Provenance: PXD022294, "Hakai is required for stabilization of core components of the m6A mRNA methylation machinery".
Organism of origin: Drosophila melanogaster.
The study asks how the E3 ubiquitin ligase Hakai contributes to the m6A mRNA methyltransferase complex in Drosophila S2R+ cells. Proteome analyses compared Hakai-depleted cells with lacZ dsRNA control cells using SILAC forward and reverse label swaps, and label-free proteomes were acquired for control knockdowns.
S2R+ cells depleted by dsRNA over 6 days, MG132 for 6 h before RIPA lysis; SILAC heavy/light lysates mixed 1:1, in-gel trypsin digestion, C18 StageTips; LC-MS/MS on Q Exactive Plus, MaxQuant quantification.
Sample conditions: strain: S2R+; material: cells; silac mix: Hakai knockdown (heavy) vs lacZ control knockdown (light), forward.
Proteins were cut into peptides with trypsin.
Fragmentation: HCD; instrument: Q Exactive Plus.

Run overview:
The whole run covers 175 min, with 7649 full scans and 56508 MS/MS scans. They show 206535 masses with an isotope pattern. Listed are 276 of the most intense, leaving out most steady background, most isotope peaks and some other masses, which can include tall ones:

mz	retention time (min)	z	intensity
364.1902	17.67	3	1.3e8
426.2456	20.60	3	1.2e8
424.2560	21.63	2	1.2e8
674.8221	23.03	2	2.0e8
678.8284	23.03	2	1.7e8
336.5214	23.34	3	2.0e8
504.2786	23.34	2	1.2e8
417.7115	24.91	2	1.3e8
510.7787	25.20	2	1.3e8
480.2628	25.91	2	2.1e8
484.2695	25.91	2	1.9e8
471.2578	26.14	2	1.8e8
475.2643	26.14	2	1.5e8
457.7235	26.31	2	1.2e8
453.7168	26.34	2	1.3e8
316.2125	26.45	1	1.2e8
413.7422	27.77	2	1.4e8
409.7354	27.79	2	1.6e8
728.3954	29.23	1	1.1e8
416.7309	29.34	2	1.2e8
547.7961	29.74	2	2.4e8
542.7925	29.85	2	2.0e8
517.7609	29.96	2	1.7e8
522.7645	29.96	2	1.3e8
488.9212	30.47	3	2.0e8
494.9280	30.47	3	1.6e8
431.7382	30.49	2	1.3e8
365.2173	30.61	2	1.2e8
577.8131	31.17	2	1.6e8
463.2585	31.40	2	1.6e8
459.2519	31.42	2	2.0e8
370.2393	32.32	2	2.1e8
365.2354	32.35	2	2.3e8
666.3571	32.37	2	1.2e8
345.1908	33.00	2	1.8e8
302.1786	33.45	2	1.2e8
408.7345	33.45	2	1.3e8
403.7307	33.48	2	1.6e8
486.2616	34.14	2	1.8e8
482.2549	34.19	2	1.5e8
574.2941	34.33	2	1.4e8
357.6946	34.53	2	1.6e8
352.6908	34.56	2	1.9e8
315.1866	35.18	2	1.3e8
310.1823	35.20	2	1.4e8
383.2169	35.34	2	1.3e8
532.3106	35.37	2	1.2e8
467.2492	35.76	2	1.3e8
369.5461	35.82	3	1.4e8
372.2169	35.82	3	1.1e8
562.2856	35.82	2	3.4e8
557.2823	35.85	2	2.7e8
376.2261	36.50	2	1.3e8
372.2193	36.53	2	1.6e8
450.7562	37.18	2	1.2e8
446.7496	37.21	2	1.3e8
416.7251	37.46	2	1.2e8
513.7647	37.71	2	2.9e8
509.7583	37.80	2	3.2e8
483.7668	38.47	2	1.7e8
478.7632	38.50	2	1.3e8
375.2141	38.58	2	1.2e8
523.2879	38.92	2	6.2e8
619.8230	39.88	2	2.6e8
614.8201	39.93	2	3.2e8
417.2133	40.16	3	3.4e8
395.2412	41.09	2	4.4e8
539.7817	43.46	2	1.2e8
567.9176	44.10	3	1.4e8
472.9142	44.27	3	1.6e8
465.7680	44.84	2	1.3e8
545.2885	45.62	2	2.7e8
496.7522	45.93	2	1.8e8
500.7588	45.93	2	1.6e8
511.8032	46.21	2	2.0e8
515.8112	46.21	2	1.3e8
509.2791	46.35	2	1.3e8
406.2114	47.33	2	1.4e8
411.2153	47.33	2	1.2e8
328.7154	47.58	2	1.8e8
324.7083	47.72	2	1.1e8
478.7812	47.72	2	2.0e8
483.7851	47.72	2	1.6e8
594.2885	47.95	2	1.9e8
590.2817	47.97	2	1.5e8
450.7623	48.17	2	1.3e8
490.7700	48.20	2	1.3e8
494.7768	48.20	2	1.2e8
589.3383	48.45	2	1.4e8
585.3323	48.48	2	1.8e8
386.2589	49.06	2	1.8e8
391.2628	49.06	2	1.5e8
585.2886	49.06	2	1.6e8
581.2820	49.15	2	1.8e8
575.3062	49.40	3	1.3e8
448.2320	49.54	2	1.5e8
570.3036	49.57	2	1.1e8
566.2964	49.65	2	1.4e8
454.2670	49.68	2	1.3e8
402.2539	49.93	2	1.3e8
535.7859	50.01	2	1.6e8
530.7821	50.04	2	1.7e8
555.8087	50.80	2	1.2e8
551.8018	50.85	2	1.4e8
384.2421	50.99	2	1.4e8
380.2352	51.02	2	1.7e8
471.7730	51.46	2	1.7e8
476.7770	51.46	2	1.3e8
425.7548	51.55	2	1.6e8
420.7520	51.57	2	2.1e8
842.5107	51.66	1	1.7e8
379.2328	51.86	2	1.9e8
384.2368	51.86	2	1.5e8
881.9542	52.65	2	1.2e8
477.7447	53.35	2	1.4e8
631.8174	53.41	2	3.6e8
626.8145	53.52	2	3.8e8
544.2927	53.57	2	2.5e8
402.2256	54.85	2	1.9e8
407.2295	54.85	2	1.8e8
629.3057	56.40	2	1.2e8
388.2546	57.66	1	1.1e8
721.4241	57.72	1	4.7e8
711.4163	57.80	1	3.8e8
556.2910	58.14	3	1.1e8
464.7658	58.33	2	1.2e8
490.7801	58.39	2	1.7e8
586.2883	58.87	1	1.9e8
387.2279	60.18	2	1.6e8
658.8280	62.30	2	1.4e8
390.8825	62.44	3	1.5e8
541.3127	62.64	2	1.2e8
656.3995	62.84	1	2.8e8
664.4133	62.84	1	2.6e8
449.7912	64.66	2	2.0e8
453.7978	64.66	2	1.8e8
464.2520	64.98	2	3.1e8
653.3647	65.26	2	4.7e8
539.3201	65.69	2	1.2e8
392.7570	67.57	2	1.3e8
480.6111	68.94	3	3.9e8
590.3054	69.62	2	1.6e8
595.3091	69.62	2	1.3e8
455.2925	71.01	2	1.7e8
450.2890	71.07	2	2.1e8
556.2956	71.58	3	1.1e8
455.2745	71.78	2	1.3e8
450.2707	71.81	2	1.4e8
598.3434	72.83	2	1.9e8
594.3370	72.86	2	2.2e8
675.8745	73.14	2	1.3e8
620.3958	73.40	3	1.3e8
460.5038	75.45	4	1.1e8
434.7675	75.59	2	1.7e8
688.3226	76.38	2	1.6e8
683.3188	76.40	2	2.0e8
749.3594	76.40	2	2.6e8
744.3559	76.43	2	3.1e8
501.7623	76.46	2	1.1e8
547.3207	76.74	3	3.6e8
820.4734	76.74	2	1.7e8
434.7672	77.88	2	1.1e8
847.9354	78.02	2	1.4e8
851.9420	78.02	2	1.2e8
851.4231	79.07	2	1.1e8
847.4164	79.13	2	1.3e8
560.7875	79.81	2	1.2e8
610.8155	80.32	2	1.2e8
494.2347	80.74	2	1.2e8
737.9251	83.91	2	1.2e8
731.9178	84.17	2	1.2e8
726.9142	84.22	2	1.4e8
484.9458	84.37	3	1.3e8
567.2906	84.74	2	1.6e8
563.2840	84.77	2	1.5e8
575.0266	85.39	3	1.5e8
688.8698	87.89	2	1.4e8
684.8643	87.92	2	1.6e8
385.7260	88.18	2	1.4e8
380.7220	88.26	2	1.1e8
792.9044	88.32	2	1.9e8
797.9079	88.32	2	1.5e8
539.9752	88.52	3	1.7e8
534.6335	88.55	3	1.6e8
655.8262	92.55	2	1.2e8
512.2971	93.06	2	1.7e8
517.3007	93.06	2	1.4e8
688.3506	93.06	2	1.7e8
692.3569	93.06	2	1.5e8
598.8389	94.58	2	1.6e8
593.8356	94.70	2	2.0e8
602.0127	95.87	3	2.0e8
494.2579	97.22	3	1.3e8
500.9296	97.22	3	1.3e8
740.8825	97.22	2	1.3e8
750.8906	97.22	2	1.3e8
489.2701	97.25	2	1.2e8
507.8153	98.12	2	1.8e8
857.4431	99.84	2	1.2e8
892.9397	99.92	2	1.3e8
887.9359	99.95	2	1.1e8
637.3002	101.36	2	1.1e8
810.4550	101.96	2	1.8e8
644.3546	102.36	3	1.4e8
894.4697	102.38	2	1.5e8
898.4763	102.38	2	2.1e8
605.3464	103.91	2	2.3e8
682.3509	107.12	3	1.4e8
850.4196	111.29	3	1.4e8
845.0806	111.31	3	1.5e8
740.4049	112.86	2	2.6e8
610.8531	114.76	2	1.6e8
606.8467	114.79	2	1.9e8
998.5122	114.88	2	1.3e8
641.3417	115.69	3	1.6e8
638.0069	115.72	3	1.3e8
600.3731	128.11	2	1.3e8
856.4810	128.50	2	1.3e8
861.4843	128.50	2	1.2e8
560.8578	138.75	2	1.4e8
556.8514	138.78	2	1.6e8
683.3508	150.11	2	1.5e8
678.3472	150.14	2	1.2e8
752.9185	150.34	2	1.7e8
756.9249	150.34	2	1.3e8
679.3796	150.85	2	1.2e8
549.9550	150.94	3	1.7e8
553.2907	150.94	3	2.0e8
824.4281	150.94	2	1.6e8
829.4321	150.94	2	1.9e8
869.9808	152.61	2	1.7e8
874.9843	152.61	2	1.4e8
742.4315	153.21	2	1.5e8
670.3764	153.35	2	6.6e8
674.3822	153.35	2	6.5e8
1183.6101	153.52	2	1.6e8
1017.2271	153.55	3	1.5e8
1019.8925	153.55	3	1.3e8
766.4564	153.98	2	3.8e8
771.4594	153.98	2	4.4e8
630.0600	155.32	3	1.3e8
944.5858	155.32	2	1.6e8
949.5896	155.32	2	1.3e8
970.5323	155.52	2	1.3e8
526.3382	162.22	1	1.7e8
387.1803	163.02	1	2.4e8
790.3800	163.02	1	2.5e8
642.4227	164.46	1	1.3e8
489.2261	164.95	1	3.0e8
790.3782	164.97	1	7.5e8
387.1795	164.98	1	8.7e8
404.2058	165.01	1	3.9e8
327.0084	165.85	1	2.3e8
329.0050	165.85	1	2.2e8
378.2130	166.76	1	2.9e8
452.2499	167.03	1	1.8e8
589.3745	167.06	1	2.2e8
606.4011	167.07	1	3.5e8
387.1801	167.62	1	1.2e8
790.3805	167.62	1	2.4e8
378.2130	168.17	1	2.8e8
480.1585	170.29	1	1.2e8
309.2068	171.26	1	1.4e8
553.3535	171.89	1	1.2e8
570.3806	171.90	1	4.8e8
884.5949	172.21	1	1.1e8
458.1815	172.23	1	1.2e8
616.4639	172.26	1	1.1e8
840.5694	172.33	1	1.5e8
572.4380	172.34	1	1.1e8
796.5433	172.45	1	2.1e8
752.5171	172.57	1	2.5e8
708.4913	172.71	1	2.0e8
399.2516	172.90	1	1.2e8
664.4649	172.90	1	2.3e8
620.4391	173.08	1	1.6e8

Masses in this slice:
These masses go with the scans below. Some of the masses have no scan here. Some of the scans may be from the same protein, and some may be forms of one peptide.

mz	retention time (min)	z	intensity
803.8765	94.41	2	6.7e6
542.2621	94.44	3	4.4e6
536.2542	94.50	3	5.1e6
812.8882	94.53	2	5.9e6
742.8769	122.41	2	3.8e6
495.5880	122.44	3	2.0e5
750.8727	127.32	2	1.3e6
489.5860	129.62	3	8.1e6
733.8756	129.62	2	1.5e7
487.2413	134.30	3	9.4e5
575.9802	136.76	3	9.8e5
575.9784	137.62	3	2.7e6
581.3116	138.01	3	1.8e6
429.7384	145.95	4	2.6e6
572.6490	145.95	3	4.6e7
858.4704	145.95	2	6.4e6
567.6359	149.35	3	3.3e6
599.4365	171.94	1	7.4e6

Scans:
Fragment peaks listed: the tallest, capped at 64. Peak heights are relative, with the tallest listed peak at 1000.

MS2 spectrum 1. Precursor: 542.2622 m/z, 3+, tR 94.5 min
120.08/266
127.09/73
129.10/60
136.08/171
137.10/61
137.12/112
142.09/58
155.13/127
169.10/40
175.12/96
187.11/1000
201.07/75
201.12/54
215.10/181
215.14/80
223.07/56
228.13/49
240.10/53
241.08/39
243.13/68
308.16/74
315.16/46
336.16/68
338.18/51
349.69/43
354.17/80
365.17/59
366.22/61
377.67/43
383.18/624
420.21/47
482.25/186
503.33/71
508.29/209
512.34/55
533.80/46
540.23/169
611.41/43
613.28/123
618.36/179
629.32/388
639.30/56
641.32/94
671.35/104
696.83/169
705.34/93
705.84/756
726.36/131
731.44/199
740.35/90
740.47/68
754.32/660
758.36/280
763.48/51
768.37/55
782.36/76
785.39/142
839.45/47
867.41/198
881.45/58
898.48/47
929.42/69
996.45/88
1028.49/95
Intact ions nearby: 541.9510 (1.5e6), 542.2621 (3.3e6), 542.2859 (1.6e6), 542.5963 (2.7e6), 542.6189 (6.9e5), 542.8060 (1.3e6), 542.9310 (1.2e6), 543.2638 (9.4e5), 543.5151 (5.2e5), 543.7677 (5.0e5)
Interpreted peaks: 120.08 imm F; 137.12 y1-H2O; 155.13 y1; 187.11 a2; 215.10 b2; 215.14 int IE-CO; 243.13 int IE; 315.16 y4^2+; 365.17 y2-H2O; 377.67 b6^2+; 383.18 y2; 482.25 y3; 540.23 int ER(+10)ED; 629.32 y4; 639.30 b5; 641.32 y9^2+; 696.83 y10-H2O^2+; 705.84 y10^2+; 740.35 y5-H2O; 754.32 b6; 758.36 y5; 867.41 b7; 996.45 b8
ID: DVER(+10)EDIEFVC(nem)K(+8)
Confidence: 0.99
From: T-complex protein 1 subunit delta (CCT4, Q9VK69)

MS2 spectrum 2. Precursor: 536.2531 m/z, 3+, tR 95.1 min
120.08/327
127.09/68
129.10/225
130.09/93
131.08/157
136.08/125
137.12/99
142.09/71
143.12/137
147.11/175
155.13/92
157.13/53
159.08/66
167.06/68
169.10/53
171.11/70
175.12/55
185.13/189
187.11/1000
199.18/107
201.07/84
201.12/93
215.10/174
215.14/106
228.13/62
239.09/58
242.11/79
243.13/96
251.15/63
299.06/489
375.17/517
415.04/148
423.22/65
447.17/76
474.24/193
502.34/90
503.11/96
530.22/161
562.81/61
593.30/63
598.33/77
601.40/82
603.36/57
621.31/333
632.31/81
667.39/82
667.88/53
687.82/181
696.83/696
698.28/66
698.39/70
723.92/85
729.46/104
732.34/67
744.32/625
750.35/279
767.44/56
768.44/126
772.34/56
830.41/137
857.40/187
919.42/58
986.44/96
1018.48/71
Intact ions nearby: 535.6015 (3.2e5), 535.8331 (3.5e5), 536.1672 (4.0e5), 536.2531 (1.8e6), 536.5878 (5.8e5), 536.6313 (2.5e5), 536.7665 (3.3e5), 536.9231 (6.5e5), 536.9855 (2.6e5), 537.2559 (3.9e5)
Relative to scan 1, this peptide measures about 18.03 Da lighter. The peaks in common include scan 1's b2. Moved by the same mass, divided by the ion's charge: scan 1's y9^2+ to 632.31, y10^2+ to 696.83.
Interpreted peaks: 120.08 imm F; 129.10 y1-H2O; 130.09 y1-NH3; 147.11 y1; 187.11 a2; 215.10 b2; 215.14 int IE-CO; 242.11 b4-NH3^2+; 243.13 int IE; 375.17 y2; 474.24 y3; 530.22 int ERED; 621.31 y4; 632.31 y9^2+; 687.82 y10-H2O^2+; 696.83 y10^2+; 732.34 y5-H2O; 744.32 b6; 750.35 y5; 857.40 b7; 986.44 b8
ID: DVEREDIEFVC(nem)K
Confidence: 0.99
From: T-complex protein 1 subunit delta (CCT4, Q9VK69)

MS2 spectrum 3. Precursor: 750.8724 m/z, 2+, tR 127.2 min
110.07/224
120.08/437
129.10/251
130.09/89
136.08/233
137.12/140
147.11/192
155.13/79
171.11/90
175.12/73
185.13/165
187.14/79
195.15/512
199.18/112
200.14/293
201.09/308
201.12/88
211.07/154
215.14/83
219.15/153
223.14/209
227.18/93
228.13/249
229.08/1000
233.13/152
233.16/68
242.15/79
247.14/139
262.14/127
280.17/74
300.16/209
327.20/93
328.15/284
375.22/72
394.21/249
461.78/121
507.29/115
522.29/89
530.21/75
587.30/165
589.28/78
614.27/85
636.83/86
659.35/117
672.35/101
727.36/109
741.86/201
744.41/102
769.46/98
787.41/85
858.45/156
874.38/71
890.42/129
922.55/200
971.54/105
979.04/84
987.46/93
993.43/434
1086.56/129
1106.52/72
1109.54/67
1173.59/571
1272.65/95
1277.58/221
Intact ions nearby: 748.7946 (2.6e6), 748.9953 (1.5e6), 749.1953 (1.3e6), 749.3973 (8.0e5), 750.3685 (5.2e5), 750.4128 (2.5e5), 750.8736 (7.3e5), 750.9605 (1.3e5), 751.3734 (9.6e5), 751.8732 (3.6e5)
Interpreted peaks: 110.07 imm H; 120.08 imm F; 129.10 y1-H2O; 130.09 y1-NH3; 147.11 y1; 171.11 int AV; 185.13 int LA; 201.09 a2; 211.07 b2-H2O; 229.08 b2; 262.14 y2; 300.16 a3; 328.15 b3; 375.22 y3; 394.21 y6^2+; 522.29 y4; 530.21 b5; 587.30 y10^2+; 636.83 y11^2+; 659.35 y5; 672.35 y12^2+; 741.86 prec-H2O^2+; 787.41 y6; 858.45 y7; 971.54 y8; 1086.56 y9; 1173.59 y10; 1272.65 y11
ID: (ac)-DAVSDLAQHFLDK
Confidence: 0.80
Competing matches: something else (prob. 0.20)
From: T-complex protein 1 subunit delta (CCT4, Q9VK69), if the peptide is right

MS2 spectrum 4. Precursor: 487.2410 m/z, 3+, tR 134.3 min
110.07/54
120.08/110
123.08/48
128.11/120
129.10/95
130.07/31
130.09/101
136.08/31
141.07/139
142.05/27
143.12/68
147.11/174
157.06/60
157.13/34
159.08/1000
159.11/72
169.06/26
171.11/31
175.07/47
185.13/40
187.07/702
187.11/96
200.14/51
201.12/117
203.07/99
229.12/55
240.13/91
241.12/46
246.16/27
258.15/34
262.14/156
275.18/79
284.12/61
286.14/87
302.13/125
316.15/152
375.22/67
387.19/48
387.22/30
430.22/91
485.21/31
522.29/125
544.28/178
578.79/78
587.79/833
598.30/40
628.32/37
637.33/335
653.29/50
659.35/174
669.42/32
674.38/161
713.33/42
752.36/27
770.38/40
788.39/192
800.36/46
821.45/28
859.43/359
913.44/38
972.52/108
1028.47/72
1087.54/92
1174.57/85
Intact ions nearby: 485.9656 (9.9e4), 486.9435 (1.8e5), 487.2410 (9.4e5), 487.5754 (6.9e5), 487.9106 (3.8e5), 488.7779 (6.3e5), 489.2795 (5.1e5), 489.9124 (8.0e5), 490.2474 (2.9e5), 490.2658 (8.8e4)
Interpreted peaks: 110.07 imm H; 120.08 imm F; 129.10 y1-H2O; 130.09 y1-NH3; 143.12 int AV-CO; 147.11 y1; 157.13 int LA-CO; 159.08 a2; 159.11 int VS-CO; 169.06 b2-H2O; 171.11 int AV; 175.07 int SD-CO; 185.13 int LA; 187.07 b2; 187.11 int VS; 201.12 int DL-CO; 203.07 int SD; 229.12 int DL; 258.15 a3; 262.14 y2; 284.12 int VSD-H2O; 286.14 b3; 302.13 int VSD; 316.15 int SDL; 375.22 y3; 387.19 int SDLA; 430.22 y7^2+; 485.21 int AQ(deam)HF; 522.29 y4; 544.28 y9^2+; 578.79 y10-H2O^2+; 587.79 y10^2+; 628.32 y11-H2O^2+; 637.33 y11^2+; 659.35 y5; 770.38 y6-H2O; 788.39 y6; 859.43 y7; 972.52 y8; 1087.54 y9; 1174.57 y10
ID: DAVSDLAQ(deam)HFLDK
Confidence: 0.99
From: T-complex protein 1 subunit delta (CCT4, Q9VK69)

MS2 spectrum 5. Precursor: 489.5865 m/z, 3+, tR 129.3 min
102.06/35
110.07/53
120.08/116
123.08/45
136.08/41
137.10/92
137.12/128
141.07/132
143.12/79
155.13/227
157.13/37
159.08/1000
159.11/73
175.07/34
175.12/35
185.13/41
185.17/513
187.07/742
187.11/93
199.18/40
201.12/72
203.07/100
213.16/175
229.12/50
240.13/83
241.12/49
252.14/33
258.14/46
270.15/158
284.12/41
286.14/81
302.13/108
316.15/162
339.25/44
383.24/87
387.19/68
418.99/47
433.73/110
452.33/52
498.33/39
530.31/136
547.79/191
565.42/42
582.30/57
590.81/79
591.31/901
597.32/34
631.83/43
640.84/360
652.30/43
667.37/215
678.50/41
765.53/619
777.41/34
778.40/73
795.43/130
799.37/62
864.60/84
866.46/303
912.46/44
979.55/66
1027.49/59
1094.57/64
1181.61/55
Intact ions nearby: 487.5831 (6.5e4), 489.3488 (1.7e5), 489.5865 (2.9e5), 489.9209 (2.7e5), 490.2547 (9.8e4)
Compared with scan 4, the neutral mass is about 7.04 Da heavier. The peaks in common include scan 4's b2 and b3. Moved by the same mass, divided by the ion's charge: scan 4's y6 to 795.43, y7 to 866.46, y7^2+ to 433.73, y8 to 979.55, y9 to 1094.57.
Interpreted peaks: 110.07 imm H; 120.08 imm F; 137.12 y1-H2O; 155.13 y1; 157.13 int LA-CO; 159.08 a2; 159.11 int VS-CO; 175.07 int SD-CO; 185.13 int LA; 187.07 b2; 187.11 int VS; 201.12 int DL-CO; 203.07 int SD; 229.12 int DL; 252.14 y2-H2O; 258.14 a3; 270.15 y2; 284.12 int VSD-H2O; 286.14 b3; 302.13 int VSD; 316.15 int SDL; 383.24 y3; 387.19 int SDLA; 433.73 y7^2+; 530.31 y4; 547.79 y9^2+; 582.30 y10-H2O^2+; 591.31 y10^2+; 631.83 y11-H2O^2+; 640.84 y11^2+; 667.37 y5; 777.41 y6-H2O; 778.40 y6-NH3; 795.43 y6; 866.46 y7; 979.55 y8; 1094.57 y9; 1181.61 y10
ID: DAVSDLAQHFLDK(+8)
Confidence: 0.99
From: T-complex protein 1 subunit delta (CCT4, Q9VK69)

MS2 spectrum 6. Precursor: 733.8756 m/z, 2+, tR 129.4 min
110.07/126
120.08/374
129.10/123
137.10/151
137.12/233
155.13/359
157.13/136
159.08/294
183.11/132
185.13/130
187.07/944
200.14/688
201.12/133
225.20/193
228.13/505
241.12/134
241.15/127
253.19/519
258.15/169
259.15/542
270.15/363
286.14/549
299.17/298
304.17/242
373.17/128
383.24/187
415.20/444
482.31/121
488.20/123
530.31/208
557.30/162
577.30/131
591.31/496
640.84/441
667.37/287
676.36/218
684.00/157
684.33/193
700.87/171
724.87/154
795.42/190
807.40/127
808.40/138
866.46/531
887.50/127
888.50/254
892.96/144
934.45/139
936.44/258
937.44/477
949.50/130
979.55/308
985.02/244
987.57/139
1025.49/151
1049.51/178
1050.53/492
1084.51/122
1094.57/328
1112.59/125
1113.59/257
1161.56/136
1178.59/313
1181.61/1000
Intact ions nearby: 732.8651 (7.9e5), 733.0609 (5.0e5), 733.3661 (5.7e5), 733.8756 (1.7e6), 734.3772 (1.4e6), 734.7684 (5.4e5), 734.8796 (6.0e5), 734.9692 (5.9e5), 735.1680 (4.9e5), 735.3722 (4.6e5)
Same neutral mass as scan 5, at another charge and at about the same time. The peaks in common include scan 5's y5, y6, y7, y8, y9, y10, y10^2+ and y11^2+.
Interpreted peaks: 110.07 imm H; 120.08 imm F; 137.12 y1-H2O; 155.13 y1; 157.13 int LA-CO; 159.08 a2; 185.13 int LA; 187.07 b2; 258.15 a3; 270.15 y2; 286.14 b3; 373.17 b4; 383.24 y3; 488.20 b5; 530.31 y4; 591.31 y10^2+; 640.84 y11^2+; 667.37 y5; 676.36 y12^2+; 724.87 prec-H2O^2+; 795.42 y6; 866.46 y7; 937.44 b9; 979.55 y8; 1084.51 b10; 1094.57 y9; 1181.61 y10
ID: DAVSDLAQHFLDK(+8)
Confidence: 0.99
From: T-complex protein 1 subunit delta (CCT4, Q9VK69)

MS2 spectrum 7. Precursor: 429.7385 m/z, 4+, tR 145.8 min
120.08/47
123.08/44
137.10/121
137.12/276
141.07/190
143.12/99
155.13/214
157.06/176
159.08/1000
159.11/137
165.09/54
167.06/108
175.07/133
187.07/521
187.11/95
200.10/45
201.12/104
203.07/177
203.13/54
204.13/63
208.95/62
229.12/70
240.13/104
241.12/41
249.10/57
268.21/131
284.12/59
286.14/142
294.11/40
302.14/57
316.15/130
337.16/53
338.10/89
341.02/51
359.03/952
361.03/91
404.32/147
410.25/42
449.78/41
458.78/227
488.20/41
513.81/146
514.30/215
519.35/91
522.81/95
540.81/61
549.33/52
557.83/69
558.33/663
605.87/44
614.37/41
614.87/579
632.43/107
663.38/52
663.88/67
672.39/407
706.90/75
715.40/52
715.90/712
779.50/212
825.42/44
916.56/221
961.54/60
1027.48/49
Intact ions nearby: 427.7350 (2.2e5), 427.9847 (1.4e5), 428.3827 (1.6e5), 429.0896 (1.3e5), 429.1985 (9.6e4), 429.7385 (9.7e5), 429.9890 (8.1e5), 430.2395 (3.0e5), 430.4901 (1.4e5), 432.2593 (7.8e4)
Compared with scan 5, this peptide measures about 249.19 Da heavier. Recurring here: that scan's b2, b3 and y1. Shifted by that mass, divided by the ion's charge: that scan's y2 to 519.35 (y4 here), y3 to 632.43 (y5 here), y4 to 779.50 (y6 here), y5 to 916.56 (y7 here), y7^2+ to 558.33 (y9^2+ here).
Interpreted peaks: 120.08 imm F; 137.12 y1-H2O; 155.13 y1; 159.08 a2; 159.11 int VS-CO; 175.07 int SD-CO; 187.07 b2; 187.11 int VS; 200.10 int AQ; 201.12 int DL-CO; 203.07 int SD; 229.12 int DL; 268.21 y2; 284.12 int VSD-H2O; 286.14 b3; 302.14 int VSD; 316.15 int SDL; 337.16 int AQH; 404.32 y3; 410.25 y10^3+; 449.78 y7-H2O^2+; 458.78 y7^2+; 488.20 b5; 513.81 y8-H2O^2+; 514.30 y8-NH3^2+; 519.35 y4; 522.81 y8^2+; 549.33 y9-H2O^2+; 558.33 y9^2+; 605.87 y10-H2O^2+; 614.87 y10^2+; 632.43 y5; 663.38 y11-H2O^2+; 663.88 y11-NH3^2+; 672.39 y11^2+; 706.90 y12-H2O^2+; 715.90 y12^2+; 779.50 y6; 916.56 y7
ID: DAVSDLAQHFLDK(+8)IK(+8)
Confidence: 0.99
From: T-complex protein 1 subunit delta (CCT4, Q9VK69)

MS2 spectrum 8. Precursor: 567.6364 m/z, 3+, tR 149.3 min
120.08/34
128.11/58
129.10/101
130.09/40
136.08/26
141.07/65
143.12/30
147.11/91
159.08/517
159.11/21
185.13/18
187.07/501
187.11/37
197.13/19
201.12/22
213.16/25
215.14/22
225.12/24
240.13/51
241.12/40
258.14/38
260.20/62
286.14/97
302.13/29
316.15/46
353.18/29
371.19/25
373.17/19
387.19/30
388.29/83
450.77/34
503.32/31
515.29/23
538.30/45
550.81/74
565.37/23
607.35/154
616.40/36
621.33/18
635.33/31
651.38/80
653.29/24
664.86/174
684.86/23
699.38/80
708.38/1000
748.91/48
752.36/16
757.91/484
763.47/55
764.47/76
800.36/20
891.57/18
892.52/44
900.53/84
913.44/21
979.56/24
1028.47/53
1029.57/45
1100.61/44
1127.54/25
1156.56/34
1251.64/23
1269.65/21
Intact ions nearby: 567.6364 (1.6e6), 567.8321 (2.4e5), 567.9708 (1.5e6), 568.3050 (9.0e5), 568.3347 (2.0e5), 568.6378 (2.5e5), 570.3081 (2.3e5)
Relative to scan 4, this peptide measures about 241.19 Da heavier. Recurring here: scan 4's b2, b3 and y1. Moved by the same mass: that scan's y2 to 503.32 (y4 here), y3 to 616.40 (y5 here), y4 to 763.47 (y6 here), y5 to 900.53 (y7 here), y6 to 1029.57 (y8 here).
Interpreted peaks: 120.08 imm F; 129.10 y1-H2O; 130.09 y1-NH3; 147.11 y1; 159.08 a2; 159.11 int VS-CO; 185.13 int LA; 187.07 b2; 187.11 int VS; 258.14 a3; 260.20 y2; 286.14 b3; 302.13 int VSD; 316.15 int SDL; 373.17 b4; 387.19 int SDLA; 388.29 y3; 450.77 y7^2+; 503.32 y4; 515.29 y8^2+; 550.81 y9^2+; 607.35 y10^2+; 616.40 y5; 664.86 y11^2+; 699.38 y12-H2O^2+; 708.38 y12^2+; 748.91 y13-H2O^2+; 757.91 y13^2+; 763.47 y6; 900.53 y7; 1029.57 y8; 1100.61 y9
ID: DAVSDLAQ(deam)HFLDKIK
Confidence: 0.99
From: T-complex protein 1 subunit delta (CCT4, Q9VK69)

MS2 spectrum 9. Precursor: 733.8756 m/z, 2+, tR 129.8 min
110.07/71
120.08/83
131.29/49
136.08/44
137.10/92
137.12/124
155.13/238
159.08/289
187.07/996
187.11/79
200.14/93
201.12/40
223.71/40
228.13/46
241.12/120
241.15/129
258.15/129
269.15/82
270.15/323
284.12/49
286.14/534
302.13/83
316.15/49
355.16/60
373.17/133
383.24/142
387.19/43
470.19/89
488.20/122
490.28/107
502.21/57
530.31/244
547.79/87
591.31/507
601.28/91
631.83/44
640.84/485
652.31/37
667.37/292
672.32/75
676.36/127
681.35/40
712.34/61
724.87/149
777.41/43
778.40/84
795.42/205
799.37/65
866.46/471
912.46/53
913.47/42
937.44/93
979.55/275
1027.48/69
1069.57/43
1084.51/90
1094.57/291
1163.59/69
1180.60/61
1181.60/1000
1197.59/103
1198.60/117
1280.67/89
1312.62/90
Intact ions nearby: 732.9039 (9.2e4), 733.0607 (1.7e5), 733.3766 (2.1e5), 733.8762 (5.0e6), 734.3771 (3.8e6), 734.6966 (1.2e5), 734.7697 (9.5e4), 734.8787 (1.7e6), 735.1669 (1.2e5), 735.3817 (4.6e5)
Same precursor as scan 6 and at about the same time. Recurring here: that scan's y6, y7, y8, y9, y10, y10^2+, y11^2+ and y12^2+.
Interpreted peaks: 110.07 imm H; 120.08 imm F; 137.12 y1-H2O; 155.13 y1; 159.08 a2; 187.07 b2; 187.11 int VS; 258.15 a3; 270.15 y2; 284.12 int VSD-H2O; 286.14 b3; 302.13 int VSD; 316.15 int SDL; 355.16 b4-H2O; 373.17 b4; 383.24 y3; 387.19 int SDLA; 470.19 b5-H2O; 488.20 b5; 490.28 y8^2+; 530.31 y4; 547.79 y9^2+; 591.31 y10^2+; 601.28 b6; 631.83 y11-H2O^2+; 640.84 y11^2+; 667.37 y5; 672.32 b7; 676.36 y12^2+; 724.87 prec-H2O^2+; 777.41 y6-H2O; 778.40 y6-NH3; 795.42 y6; 866.46 y7; 937.44 b9; 979.55 y8; 1084.51 b10; 1094.57 y9; 1163.59 y10-H2O; 1181.60 y10; 1197.59 b11; 1198.60 b11 isotope; 1280.67 y11; 1312.62 b12
ID: DAVSDLAQHFLDK(+8)
Confidence: 0.99
From: T-complex protein 1 subunit delta (CCT4, Q9VK69)

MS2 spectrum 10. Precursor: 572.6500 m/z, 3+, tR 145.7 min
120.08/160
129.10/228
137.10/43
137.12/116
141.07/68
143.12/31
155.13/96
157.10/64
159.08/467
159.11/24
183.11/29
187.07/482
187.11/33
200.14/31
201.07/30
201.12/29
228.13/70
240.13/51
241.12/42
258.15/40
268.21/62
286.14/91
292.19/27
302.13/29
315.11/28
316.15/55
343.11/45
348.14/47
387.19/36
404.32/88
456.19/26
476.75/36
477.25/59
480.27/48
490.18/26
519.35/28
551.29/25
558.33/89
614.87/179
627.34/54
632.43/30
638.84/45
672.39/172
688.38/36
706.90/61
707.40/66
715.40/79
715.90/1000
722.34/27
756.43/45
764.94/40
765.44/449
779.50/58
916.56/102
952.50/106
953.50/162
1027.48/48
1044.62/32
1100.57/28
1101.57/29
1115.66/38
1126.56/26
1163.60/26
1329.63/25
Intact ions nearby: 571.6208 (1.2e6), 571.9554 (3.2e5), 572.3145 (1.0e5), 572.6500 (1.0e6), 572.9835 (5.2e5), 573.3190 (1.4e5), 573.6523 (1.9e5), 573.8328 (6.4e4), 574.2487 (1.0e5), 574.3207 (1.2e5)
Same neutral mass as scan 7, in a different charge state and at about the same time. Shared peaks include that scan's y4, y5, y6, y7, y9^2+, y10^2+, y11^2+ and y12^2+.
Interpreted peaks: 120.08 imm F; 137.12 y1-H2O; 155.13 y1; 159.08 a2; 159.11 int VS-CO; 187.07 b2; 187.11 int VS; 258.15 a3; 268.21 y2; 286.14 b3; 302.13 int VSD; 316.15 int SDL; 387.19 int SDLA; 404.32 y3; 519.35 y4; 558.33 y9^2+; 614.87 y10^2+; 632.43 y5; 672.39 y11^2+; 706.90 y12-H2O^2+; 707.40 y12-NH3^2+; 715.90 y12^2+; 756.43 y13-H2O^2+; 765.44 y13^2+; 779.50 y6; 916.56 y7; 1044.62 y8; 1115.66 y9
ID: DAVSDLAQHFLDK(+8)IK(+8)
Confidence: 0.99
From: T-complex protein 1 subunit delta (CCT4, Q9VK69)

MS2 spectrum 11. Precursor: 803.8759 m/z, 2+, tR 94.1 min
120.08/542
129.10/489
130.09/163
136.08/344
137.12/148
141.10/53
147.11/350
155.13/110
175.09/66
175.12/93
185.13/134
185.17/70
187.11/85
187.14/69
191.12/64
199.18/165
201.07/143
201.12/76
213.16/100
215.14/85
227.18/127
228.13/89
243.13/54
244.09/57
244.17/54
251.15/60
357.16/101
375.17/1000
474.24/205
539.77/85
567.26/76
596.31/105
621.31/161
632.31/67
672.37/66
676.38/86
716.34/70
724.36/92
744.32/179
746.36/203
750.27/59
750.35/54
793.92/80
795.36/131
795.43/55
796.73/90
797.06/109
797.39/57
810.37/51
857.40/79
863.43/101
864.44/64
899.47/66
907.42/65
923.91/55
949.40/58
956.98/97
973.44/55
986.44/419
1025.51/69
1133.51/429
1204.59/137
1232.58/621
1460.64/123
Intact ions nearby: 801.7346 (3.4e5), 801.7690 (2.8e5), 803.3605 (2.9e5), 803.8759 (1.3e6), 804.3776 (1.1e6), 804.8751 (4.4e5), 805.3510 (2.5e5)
The same neutral mass as scan 2, in a different charge state. Shared peaks include scan 2's b7, b8, y1, y2, y3, y4, y5 and y9^2+.
Interpreted peaks: 120.08 imm F; 129.10 y1-H2O; 130.09 y1-NH3; 147.11 y1; 187.11 a2; 215.14 int IE-CO; 243.13 int IE; 357.16 y2-H2O; 375.17 y2; 474.24 y3; 567.26 b9^2+; 621.31 y4; 632.31 y9^2+; 744.32 b6; 746.36 y11^2+; 750.35 y5; 795.36 prec-NH3^2+; 857.40 b7; 863.43 y6; 986.44 b8; 1133.51 b9; 1204.59 a10; 1232.58 b10; 1460.64 b11
ID: DVEREDIEFVC(nem)K
Confidence: 0.99
From: T-complex protein 1 subunit delta (CCT4, Q9VK69)

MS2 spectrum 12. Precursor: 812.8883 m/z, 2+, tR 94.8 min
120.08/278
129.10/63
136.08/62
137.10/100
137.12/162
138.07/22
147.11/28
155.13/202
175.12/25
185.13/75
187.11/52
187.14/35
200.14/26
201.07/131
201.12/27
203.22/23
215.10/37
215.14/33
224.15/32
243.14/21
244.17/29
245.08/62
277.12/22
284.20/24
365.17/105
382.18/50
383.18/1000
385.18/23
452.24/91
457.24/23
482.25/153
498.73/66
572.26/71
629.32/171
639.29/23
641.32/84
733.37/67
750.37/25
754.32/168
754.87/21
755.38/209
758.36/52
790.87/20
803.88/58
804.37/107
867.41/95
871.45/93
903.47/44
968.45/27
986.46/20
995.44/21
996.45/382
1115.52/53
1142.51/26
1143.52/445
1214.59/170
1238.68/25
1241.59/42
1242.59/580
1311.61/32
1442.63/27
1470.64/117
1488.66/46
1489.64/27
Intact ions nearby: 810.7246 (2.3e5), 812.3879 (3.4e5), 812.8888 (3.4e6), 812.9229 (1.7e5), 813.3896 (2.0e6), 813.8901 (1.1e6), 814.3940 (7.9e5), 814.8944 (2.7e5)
Same neutral mass as scan 1, in a different charge state and at about the same time. Recurring here: that scan's b7, b8, y1, y2, y3, y4, y5 and y9^2+.
Interpreted peaks: 120.08 imm F; 137.12 y1-H2O; 155.13 y1; 187.11 a2; 215.10 b2; 215.14 int IE-CO; 243.14 int IE; 245.08 int ED; 277.12 int EF; 365.17 y2-H2O; 383.18 y2; 482.25 y3; 498.73 b8^2+; 572.26 b9^2+; 629.32 y4; 639.29 b5; 641.32 y9^2+; 754.32 b6; 755.38 y11^2+; 758.36 y5; 803.88 prec-H2O^2+; 804.37 prec-NH3^2+; 867.41 b7; 871.45 y6; 968.45 a8; 996.45 b8; 1115.52 y8; 1143.52 b9; 1214.59 a10; 1242.59 b10; 1470.64 b11
ID: DVER(+10)EDIEFVC(nem)K(+8)
Confidence: 0.99
From: T-complex protein 1 subunit delta (CCT4, Q9VK69)

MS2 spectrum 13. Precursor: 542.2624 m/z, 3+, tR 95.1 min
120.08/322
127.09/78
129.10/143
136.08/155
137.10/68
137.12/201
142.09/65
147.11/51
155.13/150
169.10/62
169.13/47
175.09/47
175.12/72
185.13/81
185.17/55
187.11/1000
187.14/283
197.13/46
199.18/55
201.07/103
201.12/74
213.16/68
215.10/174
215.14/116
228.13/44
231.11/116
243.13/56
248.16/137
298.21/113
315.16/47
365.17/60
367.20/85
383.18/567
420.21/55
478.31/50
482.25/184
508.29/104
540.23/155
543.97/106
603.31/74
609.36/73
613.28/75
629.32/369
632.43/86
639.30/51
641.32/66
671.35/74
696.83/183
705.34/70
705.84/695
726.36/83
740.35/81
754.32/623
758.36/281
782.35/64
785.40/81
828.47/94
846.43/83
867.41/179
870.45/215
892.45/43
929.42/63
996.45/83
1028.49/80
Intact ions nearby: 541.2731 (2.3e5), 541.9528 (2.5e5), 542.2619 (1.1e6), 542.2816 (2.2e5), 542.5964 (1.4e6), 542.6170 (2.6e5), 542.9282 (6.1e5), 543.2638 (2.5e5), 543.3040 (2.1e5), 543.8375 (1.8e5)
Same precursor as scan 1. Recurring here: that scan's y1, y2, y3, y4, y4^2+, y5, y9^2+ and y10^2+.
Interpreted peaks: 120.08 imm F; 137.12 y1-H2O; 155.13 y1; 187.11 a2; 215.10 b2; 215.14 int IE-CO; 243.13 int IE; 315.16 y4^2+; 365.17 y2-H2O; 383.18 y2; 482.25 y3; 540.23 int ER(+10)ED; 629.32 y4; 639.30 b5; 641.32 y9^2+; 696.83 y10-H2O^2+; 705.84 y10^2+; 740.35 y5-H2O; 754.32 b6; 758.36 y5; 867.41 b7; 996.45 b8
ID: DVER(+10)EDIEFVC(nem)K(+8)
Confidence: 0.99
From: T-complex protein 1 subunit delta (CCT4, Q9VK69)

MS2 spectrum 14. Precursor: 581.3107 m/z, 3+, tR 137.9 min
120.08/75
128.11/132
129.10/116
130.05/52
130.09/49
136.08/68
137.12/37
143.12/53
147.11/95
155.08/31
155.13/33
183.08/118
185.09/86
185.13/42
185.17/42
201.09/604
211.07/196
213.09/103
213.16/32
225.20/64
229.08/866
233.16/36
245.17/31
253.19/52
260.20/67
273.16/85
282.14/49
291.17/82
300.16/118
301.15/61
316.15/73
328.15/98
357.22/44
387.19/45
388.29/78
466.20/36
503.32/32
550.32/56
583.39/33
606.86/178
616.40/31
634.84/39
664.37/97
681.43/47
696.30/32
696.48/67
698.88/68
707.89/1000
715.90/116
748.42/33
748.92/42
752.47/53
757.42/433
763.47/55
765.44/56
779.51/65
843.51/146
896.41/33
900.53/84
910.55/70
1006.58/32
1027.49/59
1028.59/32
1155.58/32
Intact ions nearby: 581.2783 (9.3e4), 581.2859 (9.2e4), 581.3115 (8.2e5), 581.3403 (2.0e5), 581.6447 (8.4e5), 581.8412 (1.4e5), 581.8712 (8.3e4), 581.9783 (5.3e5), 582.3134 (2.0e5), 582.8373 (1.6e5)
Compared with scan 8, this peptide measures about 41.02 Da heavier. The peaks in common include scan 8's y1, y2, y3, y4, y5, y6 and y7.
Interpreted peaks: 120.08 imm F; 129.10 y1-H2O; 130.05 a1; 130.09 y1-NH3; 147.11 y1; 185.13 int LA; 201.09 a2; 211.07 b2-H2O; 229.08 b2; 260.20 y2; 300.16 a3; 316.15 int SDL; 328.15 b3; 387.19 int SDLA; 388.29 y3; 503.32 y4; 550.32 y9^2+; 606.86 y10^2+; 616.40 y5; 664.37 y11^2+; 698.88 y12-H2O^2+; 707.89 y12^2+; 748.42 y13-H2O^2+; 748.92 y13-H2O^2+ isotope; 757.42 y13^2+; 763.47 y6; 900.53 y7; 1028.59 y8
ID: (ac)-DAVSDLAQHFLDKIK
Confidence: 0.65
Competing matches: something else (prob. 0.35)
From: T-complex protein 1 subunit delta (CCT4, Q9VK69), if the peptide is right

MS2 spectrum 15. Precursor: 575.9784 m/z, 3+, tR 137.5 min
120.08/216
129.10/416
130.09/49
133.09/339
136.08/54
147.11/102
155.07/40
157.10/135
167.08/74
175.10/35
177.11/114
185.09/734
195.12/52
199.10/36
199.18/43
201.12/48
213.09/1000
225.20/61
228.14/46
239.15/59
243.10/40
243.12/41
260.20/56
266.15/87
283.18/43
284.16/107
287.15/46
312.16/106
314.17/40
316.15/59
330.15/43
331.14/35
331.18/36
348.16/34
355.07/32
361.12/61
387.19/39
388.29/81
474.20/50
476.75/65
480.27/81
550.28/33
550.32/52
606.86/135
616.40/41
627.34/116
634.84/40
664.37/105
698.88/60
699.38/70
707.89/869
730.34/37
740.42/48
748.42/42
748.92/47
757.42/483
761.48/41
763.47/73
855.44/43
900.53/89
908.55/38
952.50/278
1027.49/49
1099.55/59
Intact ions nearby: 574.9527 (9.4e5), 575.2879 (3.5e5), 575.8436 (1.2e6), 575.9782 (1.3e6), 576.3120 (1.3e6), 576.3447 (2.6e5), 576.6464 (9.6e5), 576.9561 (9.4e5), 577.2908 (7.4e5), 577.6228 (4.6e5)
Compared with scan 8, the neutral mass is about 25.03 Da heavier. The peaks in common include that scan's y1, y2, y3, y5, y6 and y7.
Interpreted peaks: 120.08 imm F; 129.10 y1-H2O; 130.09 y1-NH3; 147.11 y1; 185.09 a2; 213.09 b2; 260.20 y2; 284.16 a3; 312.16 b3; 316.15 int SDL; 387.19 int SDLA; 388.29 y3; 550.32 y9^2+; 606.86 y10^2+; 616.40 y5; 664.37 y11^2+; 698.88 y12-H2O^2+; 699.38 y12-H2O^2+ isotope; 707.89 y12^2+; 748.42 y13-H2O^2+; 748.92 y13-NH3^2+; 757.42 y13^2+; 763.47 y6; 900.53 y7
ID: (+26)-DAVSDLAQHFLDKIK
Confidence: 0.75
Competing matches: something else (prob. 0.25)
From: T-complex protein 1 subunit delta (CCT4, Q9VK69), if the peptide is right

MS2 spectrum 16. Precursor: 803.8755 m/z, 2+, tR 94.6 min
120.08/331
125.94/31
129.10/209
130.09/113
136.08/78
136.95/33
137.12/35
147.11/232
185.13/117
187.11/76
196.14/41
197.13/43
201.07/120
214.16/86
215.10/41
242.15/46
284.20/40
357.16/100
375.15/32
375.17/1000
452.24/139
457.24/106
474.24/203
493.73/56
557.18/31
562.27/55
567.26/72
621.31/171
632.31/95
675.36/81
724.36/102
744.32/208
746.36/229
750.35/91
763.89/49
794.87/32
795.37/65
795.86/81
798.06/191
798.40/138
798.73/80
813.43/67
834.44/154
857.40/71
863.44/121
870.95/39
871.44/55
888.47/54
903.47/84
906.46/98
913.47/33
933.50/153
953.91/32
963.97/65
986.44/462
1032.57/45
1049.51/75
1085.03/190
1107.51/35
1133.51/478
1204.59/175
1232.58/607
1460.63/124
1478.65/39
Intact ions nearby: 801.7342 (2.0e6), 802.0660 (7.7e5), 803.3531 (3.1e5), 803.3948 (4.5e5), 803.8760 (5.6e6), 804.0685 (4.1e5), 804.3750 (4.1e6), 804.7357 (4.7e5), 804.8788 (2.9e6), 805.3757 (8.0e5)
Same precursor as scan 11 and at about the same time. Recurring here: that scan's y1, y2, y3, y4, y5, y6, y9^2+ and y11^2+.
Interpreted peaks: 120.08 imm F; 129.10 y1-H2O; 130.09 y1-NH3; 147.11 y1; 187.11 a2; 215.10 b2; 357.16 y2-H2O; 375.17 y2; 474.24 y3; 493.73 b8^2+; 567.26 b9^2+; 621.31 y4; 632.31 y9^2+; 744.32 b6; 746.36 y11^2+; 750.35 y5; 794.87 prec-H2O^2+; 795.37 prec-NH3^2+; 795.86 prec-NH3^2+ isotope; 857.40 b7; 863.44 y6; 986.44 b8; 1107.51 y8; 1133.51 b9; 1204.59 a10; 1232.58 b10; 1460.63 b11
ID: DVEREDIEFVC(nem)K
Confidence: 0.99
From: T-complex protein 1 subunit delta (CCT4, Q9VK69)

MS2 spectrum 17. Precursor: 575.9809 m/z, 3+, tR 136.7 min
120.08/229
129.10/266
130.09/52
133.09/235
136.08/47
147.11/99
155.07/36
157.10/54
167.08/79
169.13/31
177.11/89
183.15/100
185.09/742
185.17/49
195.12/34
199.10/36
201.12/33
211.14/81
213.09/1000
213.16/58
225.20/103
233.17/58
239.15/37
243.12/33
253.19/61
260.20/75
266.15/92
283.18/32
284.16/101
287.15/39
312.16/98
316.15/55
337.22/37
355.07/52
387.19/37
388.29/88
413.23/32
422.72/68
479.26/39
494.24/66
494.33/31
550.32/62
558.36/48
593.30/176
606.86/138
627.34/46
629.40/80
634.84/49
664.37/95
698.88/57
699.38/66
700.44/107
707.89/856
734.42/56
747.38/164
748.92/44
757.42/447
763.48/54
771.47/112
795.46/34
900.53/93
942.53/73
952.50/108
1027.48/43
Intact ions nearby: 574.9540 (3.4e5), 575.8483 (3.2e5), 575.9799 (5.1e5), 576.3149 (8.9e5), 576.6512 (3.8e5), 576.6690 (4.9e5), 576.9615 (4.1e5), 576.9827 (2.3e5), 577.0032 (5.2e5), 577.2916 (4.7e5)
Relative to scan 8, this peptide measures about 25.03 Da heavier. The peaks in common include scan 8's y1, y2, y3, y6 and y7.
Interpreted peaks: 120.08 imm F; 129.10 y1-H2O; 130.09 y1-NH3; 147.11 y1; 185.09 a2; 213.09 b2; 260.20 y2; 284.16 a3; 312.16 b3; 316.15 int SDL; 387.19 int SDLA; 388.29 y3; 550.32 y9^2+; 606.86 y10^2+; 664.37 y11^2+; 698.88 y12-H2O^2+; 699.38 y12-H2O^2+ isotope; 707.89 y12^2+; 757.42 y13^2+; 763.48 y6; 900.53 y7
ID: (+26)-DAVSDLAQHFLDKIK
Confidence: 0.75
Competing matches: something else (prob. 0.25)
From: T-complex protein 1 subunit delta (CCT4, Q9VK69), if the peptide is right

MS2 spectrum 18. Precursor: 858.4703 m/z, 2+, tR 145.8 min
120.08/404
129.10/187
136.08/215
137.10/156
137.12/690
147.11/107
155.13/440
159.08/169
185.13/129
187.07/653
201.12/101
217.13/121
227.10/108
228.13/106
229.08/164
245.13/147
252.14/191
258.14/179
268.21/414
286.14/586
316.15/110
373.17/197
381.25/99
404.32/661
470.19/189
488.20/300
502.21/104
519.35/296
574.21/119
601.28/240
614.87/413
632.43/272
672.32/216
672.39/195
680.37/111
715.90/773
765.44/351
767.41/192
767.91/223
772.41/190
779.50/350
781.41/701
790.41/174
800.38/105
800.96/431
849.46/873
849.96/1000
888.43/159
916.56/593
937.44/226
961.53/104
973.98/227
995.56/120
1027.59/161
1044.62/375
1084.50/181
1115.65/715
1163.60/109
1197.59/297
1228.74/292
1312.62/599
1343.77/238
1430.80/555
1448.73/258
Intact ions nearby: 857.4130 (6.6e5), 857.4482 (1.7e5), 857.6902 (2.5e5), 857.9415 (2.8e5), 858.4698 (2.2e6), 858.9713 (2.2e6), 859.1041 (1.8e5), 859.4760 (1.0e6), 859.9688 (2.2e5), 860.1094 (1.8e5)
The same neutral mass as scan 7, at another charge and at about the same time. The peaks in common include that scan's y3, y4, y5, y6, y7, y10^2+, y11^2+ and y12^2+.
Interpreted peaks: 120.08 imm F; 137.12 y1-H2O; 155.13 y1; 159.08 a2; 185.13 int LA; 187.07 b2; 252.14 int DK(+8); 258.14 a3; 268.21 y2; 286.14 b3; 316.15 int SDL; 373.17 b4; 404.32 y3; 470.19 b5-H2O; 488.20 b5; 519.35 y4; 601.28 b6; 614.87 y10^2+; 632.43 y5; 672.32 b7; 672.39 y11^2+; 715.90 y12^2+; 765.44 y13^2+; 772.41 b14-H2O^2+; 779.50 y6; 781.41 b14^2+; 800.38 b8; 800.96 y14^2+; 849.46 prec-H2O^2+; 849.96 prec-NH3^2+; 916.56 y7; 937.44 b9; 1027.59 y8-NH3; 1044.62 y8; 1084.50 b10; 1115.65 y9; 1197.59 b11; 1228.74 y10; 1312.62 b12; 1343.77 y11; 1430.80 y12; 1448.73 b13
ID: DAVSDLAQHFLDK(+8)IK(+8)
Confidence: 0.99
From: T-complex protein 1 subunit delta (CCT4, Q9VK69)

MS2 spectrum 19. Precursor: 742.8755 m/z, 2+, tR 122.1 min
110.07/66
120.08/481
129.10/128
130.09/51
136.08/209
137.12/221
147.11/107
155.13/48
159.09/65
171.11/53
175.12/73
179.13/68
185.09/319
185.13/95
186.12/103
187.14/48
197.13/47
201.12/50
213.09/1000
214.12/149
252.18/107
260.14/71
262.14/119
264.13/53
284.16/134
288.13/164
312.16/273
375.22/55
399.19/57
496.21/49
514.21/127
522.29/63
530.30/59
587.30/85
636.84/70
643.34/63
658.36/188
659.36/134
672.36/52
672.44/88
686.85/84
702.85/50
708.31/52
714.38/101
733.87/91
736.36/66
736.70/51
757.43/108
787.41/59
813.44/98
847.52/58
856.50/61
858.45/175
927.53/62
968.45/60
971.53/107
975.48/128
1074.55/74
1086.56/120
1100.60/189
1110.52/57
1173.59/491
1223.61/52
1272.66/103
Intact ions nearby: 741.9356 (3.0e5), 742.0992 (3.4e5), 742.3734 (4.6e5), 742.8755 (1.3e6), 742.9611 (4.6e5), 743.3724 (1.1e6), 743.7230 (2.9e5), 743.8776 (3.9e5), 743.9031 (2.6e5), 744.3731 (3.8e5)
Against scan 4, the neutral mass is about 25.04 Da heavier. The peaks in common include that scan's y1, y2, y3, y4 and y5.
Interpreted peaks: 110.07 imm H; 120.08 imm F; 129.10 y1-H2O; 130.09 y1-NH3; 147.11 y1; 171.11 int AV; 185.09 a2; 185.13 int LA; 213.09 b2; 262.14 y2; 284.16 a3; 312.16 b3; 375.22 y3; 399.19 b4; 496.21 b5-H2O; 514.21 b5; 522.29 y4; 587.30 y10^2+; 636.84 y11^2+; 659.36 y5; 672.36 y12^2+; 733.87 prec-H2O^2+; 787.41 y6; 858.45 y7; 971.53 y8; 1086.56 y9; 1110.52 b10; 1173.59 y10; 1223.61 b11; 1272.66 y11
ID: (+26)-DAVSDLAQHFLDK
Confidence: 0.85
Competing matches: something else (prob. 0.15)
From: T-complex protein 1 subunit delta (CCT4, Q9VK69)

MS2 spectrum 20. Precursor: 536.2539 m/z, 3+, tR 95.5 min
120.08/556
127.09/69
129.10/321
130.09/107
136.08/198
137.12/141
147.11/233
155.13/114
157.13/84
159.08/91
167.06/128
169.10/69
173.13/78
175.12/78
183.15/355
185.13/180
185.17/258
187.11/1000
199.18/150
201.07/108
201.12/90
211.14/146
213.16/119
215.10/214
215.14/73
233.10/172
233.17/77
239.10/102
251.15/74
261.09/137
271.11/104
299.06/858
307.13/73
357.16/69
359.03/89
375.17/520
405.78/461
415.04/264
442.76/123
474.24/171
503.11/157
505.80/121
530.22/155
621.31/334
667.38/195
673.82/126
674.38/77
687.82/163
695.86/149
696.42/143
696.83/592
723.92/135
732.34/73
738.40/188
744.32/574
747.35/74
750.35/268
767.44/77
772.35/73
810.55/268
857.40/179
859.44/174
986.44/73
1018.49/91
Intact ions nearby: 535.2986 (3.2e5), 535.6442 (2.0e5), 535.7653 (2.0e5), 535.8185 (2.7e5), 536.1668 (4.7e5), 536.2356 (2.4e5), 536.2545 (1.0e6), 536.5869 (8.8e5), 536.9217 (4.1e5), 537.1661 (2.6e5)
Same precursor as scan 2 and at about the same time. The peaks in common include scan 2's b7, b8, y1, y2, y3, y4, y5 and y10^2+.
Interpreted peaks: 120.08 imm F; 129.10 y1-H2O; 130.09 y1-NH3; 147.11 y1; 187.11 a2; 215.10 b2; 357.16 y2-H2O; 375.17 y2; 474.24 y3; 530.22 int ERED; 621.31 y4; 687.82 y10-H2O^2+; 696.83 y10^2+; 732.34 y5-H2O; 744.32 b6; 750.35 y5; 857.40 b7; 986.44 b8
ID: DVEREDIEFVC(nem)K
Confidence: 0.99
From: T-complex protein 1 subunit delta (CCT4, Q9VK69)

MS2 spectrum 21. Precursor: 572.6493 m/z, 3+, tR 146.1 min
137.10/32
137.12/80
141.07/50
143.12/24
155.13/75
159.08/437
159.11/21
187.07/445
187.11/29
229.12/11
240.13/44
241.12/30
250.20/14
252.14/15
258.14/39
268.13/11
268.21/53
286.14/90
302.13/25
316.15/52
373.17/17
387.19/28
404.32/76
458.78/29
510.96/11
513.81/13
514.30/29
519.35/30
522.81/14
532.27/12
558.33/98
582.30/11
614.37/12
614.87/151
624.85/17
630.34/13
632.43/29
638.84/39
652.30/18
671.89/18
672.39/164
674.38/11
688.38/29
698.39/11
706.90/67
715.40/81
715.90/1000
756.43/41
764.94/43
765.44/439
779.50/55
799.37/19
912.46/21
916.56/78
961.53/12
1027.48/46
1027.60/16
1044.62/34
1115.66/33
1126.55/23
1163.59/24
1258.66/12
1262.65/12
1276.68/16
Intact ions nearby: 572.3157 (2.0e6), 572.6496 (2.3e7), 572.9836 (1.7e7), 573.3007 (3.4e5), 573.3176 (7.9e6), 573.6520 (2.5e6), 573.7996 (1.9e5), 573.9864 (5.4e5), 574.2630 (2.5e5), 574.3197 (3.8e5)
The same neutral mass as scan 18, in a different charge state and at about the same time. Shared peaks include scan 18's y6, y7, y8, y9, y10^2+, y11^2+, y12^2+ and y13^2+.
Interpreted peaks: 137.12 y1-H2O; 155.13 y1; 159.08 a2; 159.11 int VS-CO; 187.07 b2; 187.11 int VS; 229.12 int DL; 250.20 y2-H2O; 252.14 int DK(+8); 258.14 a3; 268.13 b3-H2O; 268.21 y2; 286.14 b3; 302.13 int VSD; 316.15 int SDL; 373.17 b4; 387.19 int SDLA; 404.32 y3; 458.78 y7^2+; 513.81 y8-H2O^2+; 514.30 y8-NH3^2+; 519.35 y4; 522.81 y8^2+; 558.33 y9^2+; 614.87 y10^2+; 632.43 y5; 672.39 y11^2+; 706.90 y12-H2O^2+; 715.90 y12^2+; 756.43 y13-H2O^2+; 765.44 y13^2+; 779.50 y6; 916.56 y7; 1027.60 y8-NH3; 1044.62 y8; 1115.66 y9
ID: DAVSDLAQHFLDK(+8)IK(+8)
Confidence: 0.99
From: T-complex protein 1 subunit delta (CCT4, Q9VK69)

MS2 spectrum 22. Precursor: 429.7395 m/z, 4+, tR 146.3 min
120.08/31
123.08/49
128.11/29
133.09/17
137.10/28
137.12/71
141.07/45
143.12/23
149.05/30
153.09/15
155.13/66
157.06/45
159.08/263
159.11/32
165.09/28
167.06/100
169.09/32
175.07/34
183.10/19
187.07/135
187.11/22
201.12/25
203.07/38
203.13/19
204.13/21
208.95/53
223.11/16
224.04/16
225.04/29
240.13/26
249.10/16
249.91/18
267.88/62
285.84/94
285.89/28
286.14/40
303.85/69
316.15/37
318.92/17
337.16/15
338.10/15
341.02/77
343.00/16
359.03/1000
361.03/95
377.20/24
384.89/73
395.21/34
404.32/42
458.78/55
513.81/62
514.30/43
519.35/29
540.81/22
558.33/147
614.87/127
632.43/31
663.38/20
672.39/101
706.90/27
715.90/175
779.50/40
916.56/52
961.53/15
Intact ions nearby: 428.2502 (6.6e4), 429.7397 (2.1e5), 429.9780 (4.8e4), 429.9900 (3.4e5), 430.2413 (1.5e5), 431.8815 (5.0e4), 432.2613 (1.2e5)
Same neutral mass as scan 10, in a different charge state. Shared peaks include that scan's y4, y5, y6, y7, y9^2+, y10^2+, y11^2+ and y12^2+.
Interpreted peaks: 120.08 imm F; 137.12 y1-H2O; 155.13 y1; 159.08 a2; 187.07 b2; 286.14 b3; 316.15 int SDL; 337.16 int AQH; 404.32 y3; 458.78 y7^2+; 513.81 y8-H2O^2+; 514.30 y8-NH3^2+; 519.35 y4; 558.33 y9^2+; 614.87 y10^2+; 632.43 y5; 663.38 y11-H2O^2+; 672.39 y11^2+; 706.90 y12-H2O^2+; 715.90 y12^2+; 779.50 y6; 916.56 y7
ID: DAVSDLAQHFLDK(+8)IK(+8)
Confidence: 0.99
From: T-complex protein 1 subunit delta (CCT4, Q9VK69)

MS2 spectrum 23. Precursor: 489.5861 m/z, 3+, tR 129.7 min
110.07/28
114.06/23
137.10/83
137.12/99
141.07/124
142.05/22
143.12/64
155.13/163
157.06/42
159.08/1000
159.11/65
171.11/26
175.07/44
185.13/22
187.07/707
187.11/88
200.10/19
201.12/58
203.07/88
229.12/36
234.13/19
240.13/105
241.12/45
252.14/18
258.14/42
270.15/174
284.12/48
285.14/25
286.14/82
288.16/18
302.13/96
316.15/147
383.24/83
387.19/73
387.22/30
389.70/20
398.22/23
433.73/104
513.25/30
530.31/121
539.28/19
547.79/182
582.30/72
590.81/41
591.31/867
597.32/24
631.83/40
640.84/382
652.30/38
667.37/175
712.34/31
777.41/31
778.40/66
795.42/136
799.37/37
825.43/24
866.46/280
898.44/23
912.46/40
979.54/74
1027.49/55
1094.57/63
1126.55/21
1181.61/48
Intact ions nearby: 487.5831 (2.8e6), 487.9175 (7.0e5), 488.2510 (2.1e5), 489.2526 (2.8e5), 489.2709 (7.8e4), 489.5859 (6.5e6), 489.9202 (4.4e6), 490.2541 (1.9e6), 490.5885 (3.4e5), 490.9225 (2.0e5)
The same neutral mass as scan 6, in a different charge state and at about the same time. Recurring here: that scan's y5, y6, y7, y8, y9, y10, y10^2+ and y11^2+.
Interpreted peaks: 110.07 imm H; 137.12 y1-H2O; 143.12 int AV-CO; 155.13 y1; 159.08 a2; 159.11 int VS-CO; 171.11 int AV; 175.07 int SD-CO; 185.13 int LA; 187.07 b2; 187.11 int VS; 200.10 int AQ; 201.12 int DL-CO; 203.07 int SD; 229.12 int DL; 252.14 y2-H2O; 258.14 a3; 270.15 y2; 284.12 int VSD-H2O; 285.14 int HF; 286.14 b3; 302.13 int VSD; 316.15 int SDL; 383.24 y3; 387.19 int SDLA; 389.70 y6-NH3^2+; 398.22 y6^2+; 433.73 y7^2+; 513.25 int HFLD; 530.31 y4; 539.28 y9-NH3^2+; 547.79 y9^2+; 582.30 y10-H2O^2+; 591.31 y10^2+; 631.83 y11-H2O^2+; 640.84 y11^2+; 667.37 y5; 777.41 y6-H2O; 778.40 y6-NH3; 795.42 y6; 866.46 y7; 979.54 y8; 1094.57 y9; 1181.61 y10
ID: DAVSDLAQHFLDK(+8)
Confidence: 0.99
From: T-complex protein 1 subunit delta (CCT4, Q9VK69)

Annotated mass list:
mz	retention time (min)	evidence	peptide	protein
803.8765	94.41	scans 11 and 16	DVEREDIEFVC(nem)K	CCT4
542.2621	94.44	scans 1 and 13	DVER(+10)EDIEFVC(nem)K(+8)	CCT4
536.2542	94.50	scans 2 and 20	DVEREDIEFVC(nem)K	CCT4
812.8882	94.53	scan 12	DVER(+10)EDIEFVC(nem)K(+8)	CCT4
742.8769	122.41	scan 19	(+26)-DAVSDLAQHFLDK	CCT4
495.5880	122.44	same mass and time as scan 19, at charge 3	(+26)-DAVSDLAQHFLDK	CCT4
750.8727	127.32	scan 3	(ac)-DAVSDLAQHFLDK (uncertain)	CCT4, if the peptide is right
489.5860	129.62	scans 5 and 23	DAVSDLAQHFLDK(+8)	CCT4
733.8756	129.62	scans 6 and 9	DAVSDLAQHFLDK(+8)	CCT4
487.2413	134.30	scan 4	DAVSDLAQ(deam)HFLDK	CCT4
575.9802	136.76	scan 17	(+26)-DAVSDLAQHFLDKIK (uncertain)	CCT4, if the peptide is right
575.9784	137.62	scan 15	(+26)-DAVSDLAQHFLDKIK (uncertain)	CCT4, if the peptide is right
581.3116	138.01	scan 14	(ac)-DAVSDLAQHFLDKIK (uncertain)	CCT4, if the peptide is right
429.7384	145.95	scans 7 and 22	DAVSDLAQHFLDK(+8)IK(+8)	CCT4
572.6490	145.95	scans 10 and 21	DAVSDLAQHFLDK(+8)IK(+8)	CCT4
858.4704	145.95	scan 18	DAVSDLAQHFLDK(+8)IK(+8)	CCT4
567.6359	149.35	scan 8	DAVSDLAQ(deam)HFLDKIK	CCT4
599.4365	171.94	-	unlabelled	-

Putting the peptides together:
- Scans 1, 2, 4, 5, 6, 7, 8, 9, 10, 11, 12, 13, 16, 18, 19, 20, 21, 22 and 23: 3 peptides of T-complex protein 1 subunit delta (CCT4, Q9VK69). These scans cover residues 301-315 and 321-332 of its 533 residues. Scans 3, 14, 15 and 17 may belong here too.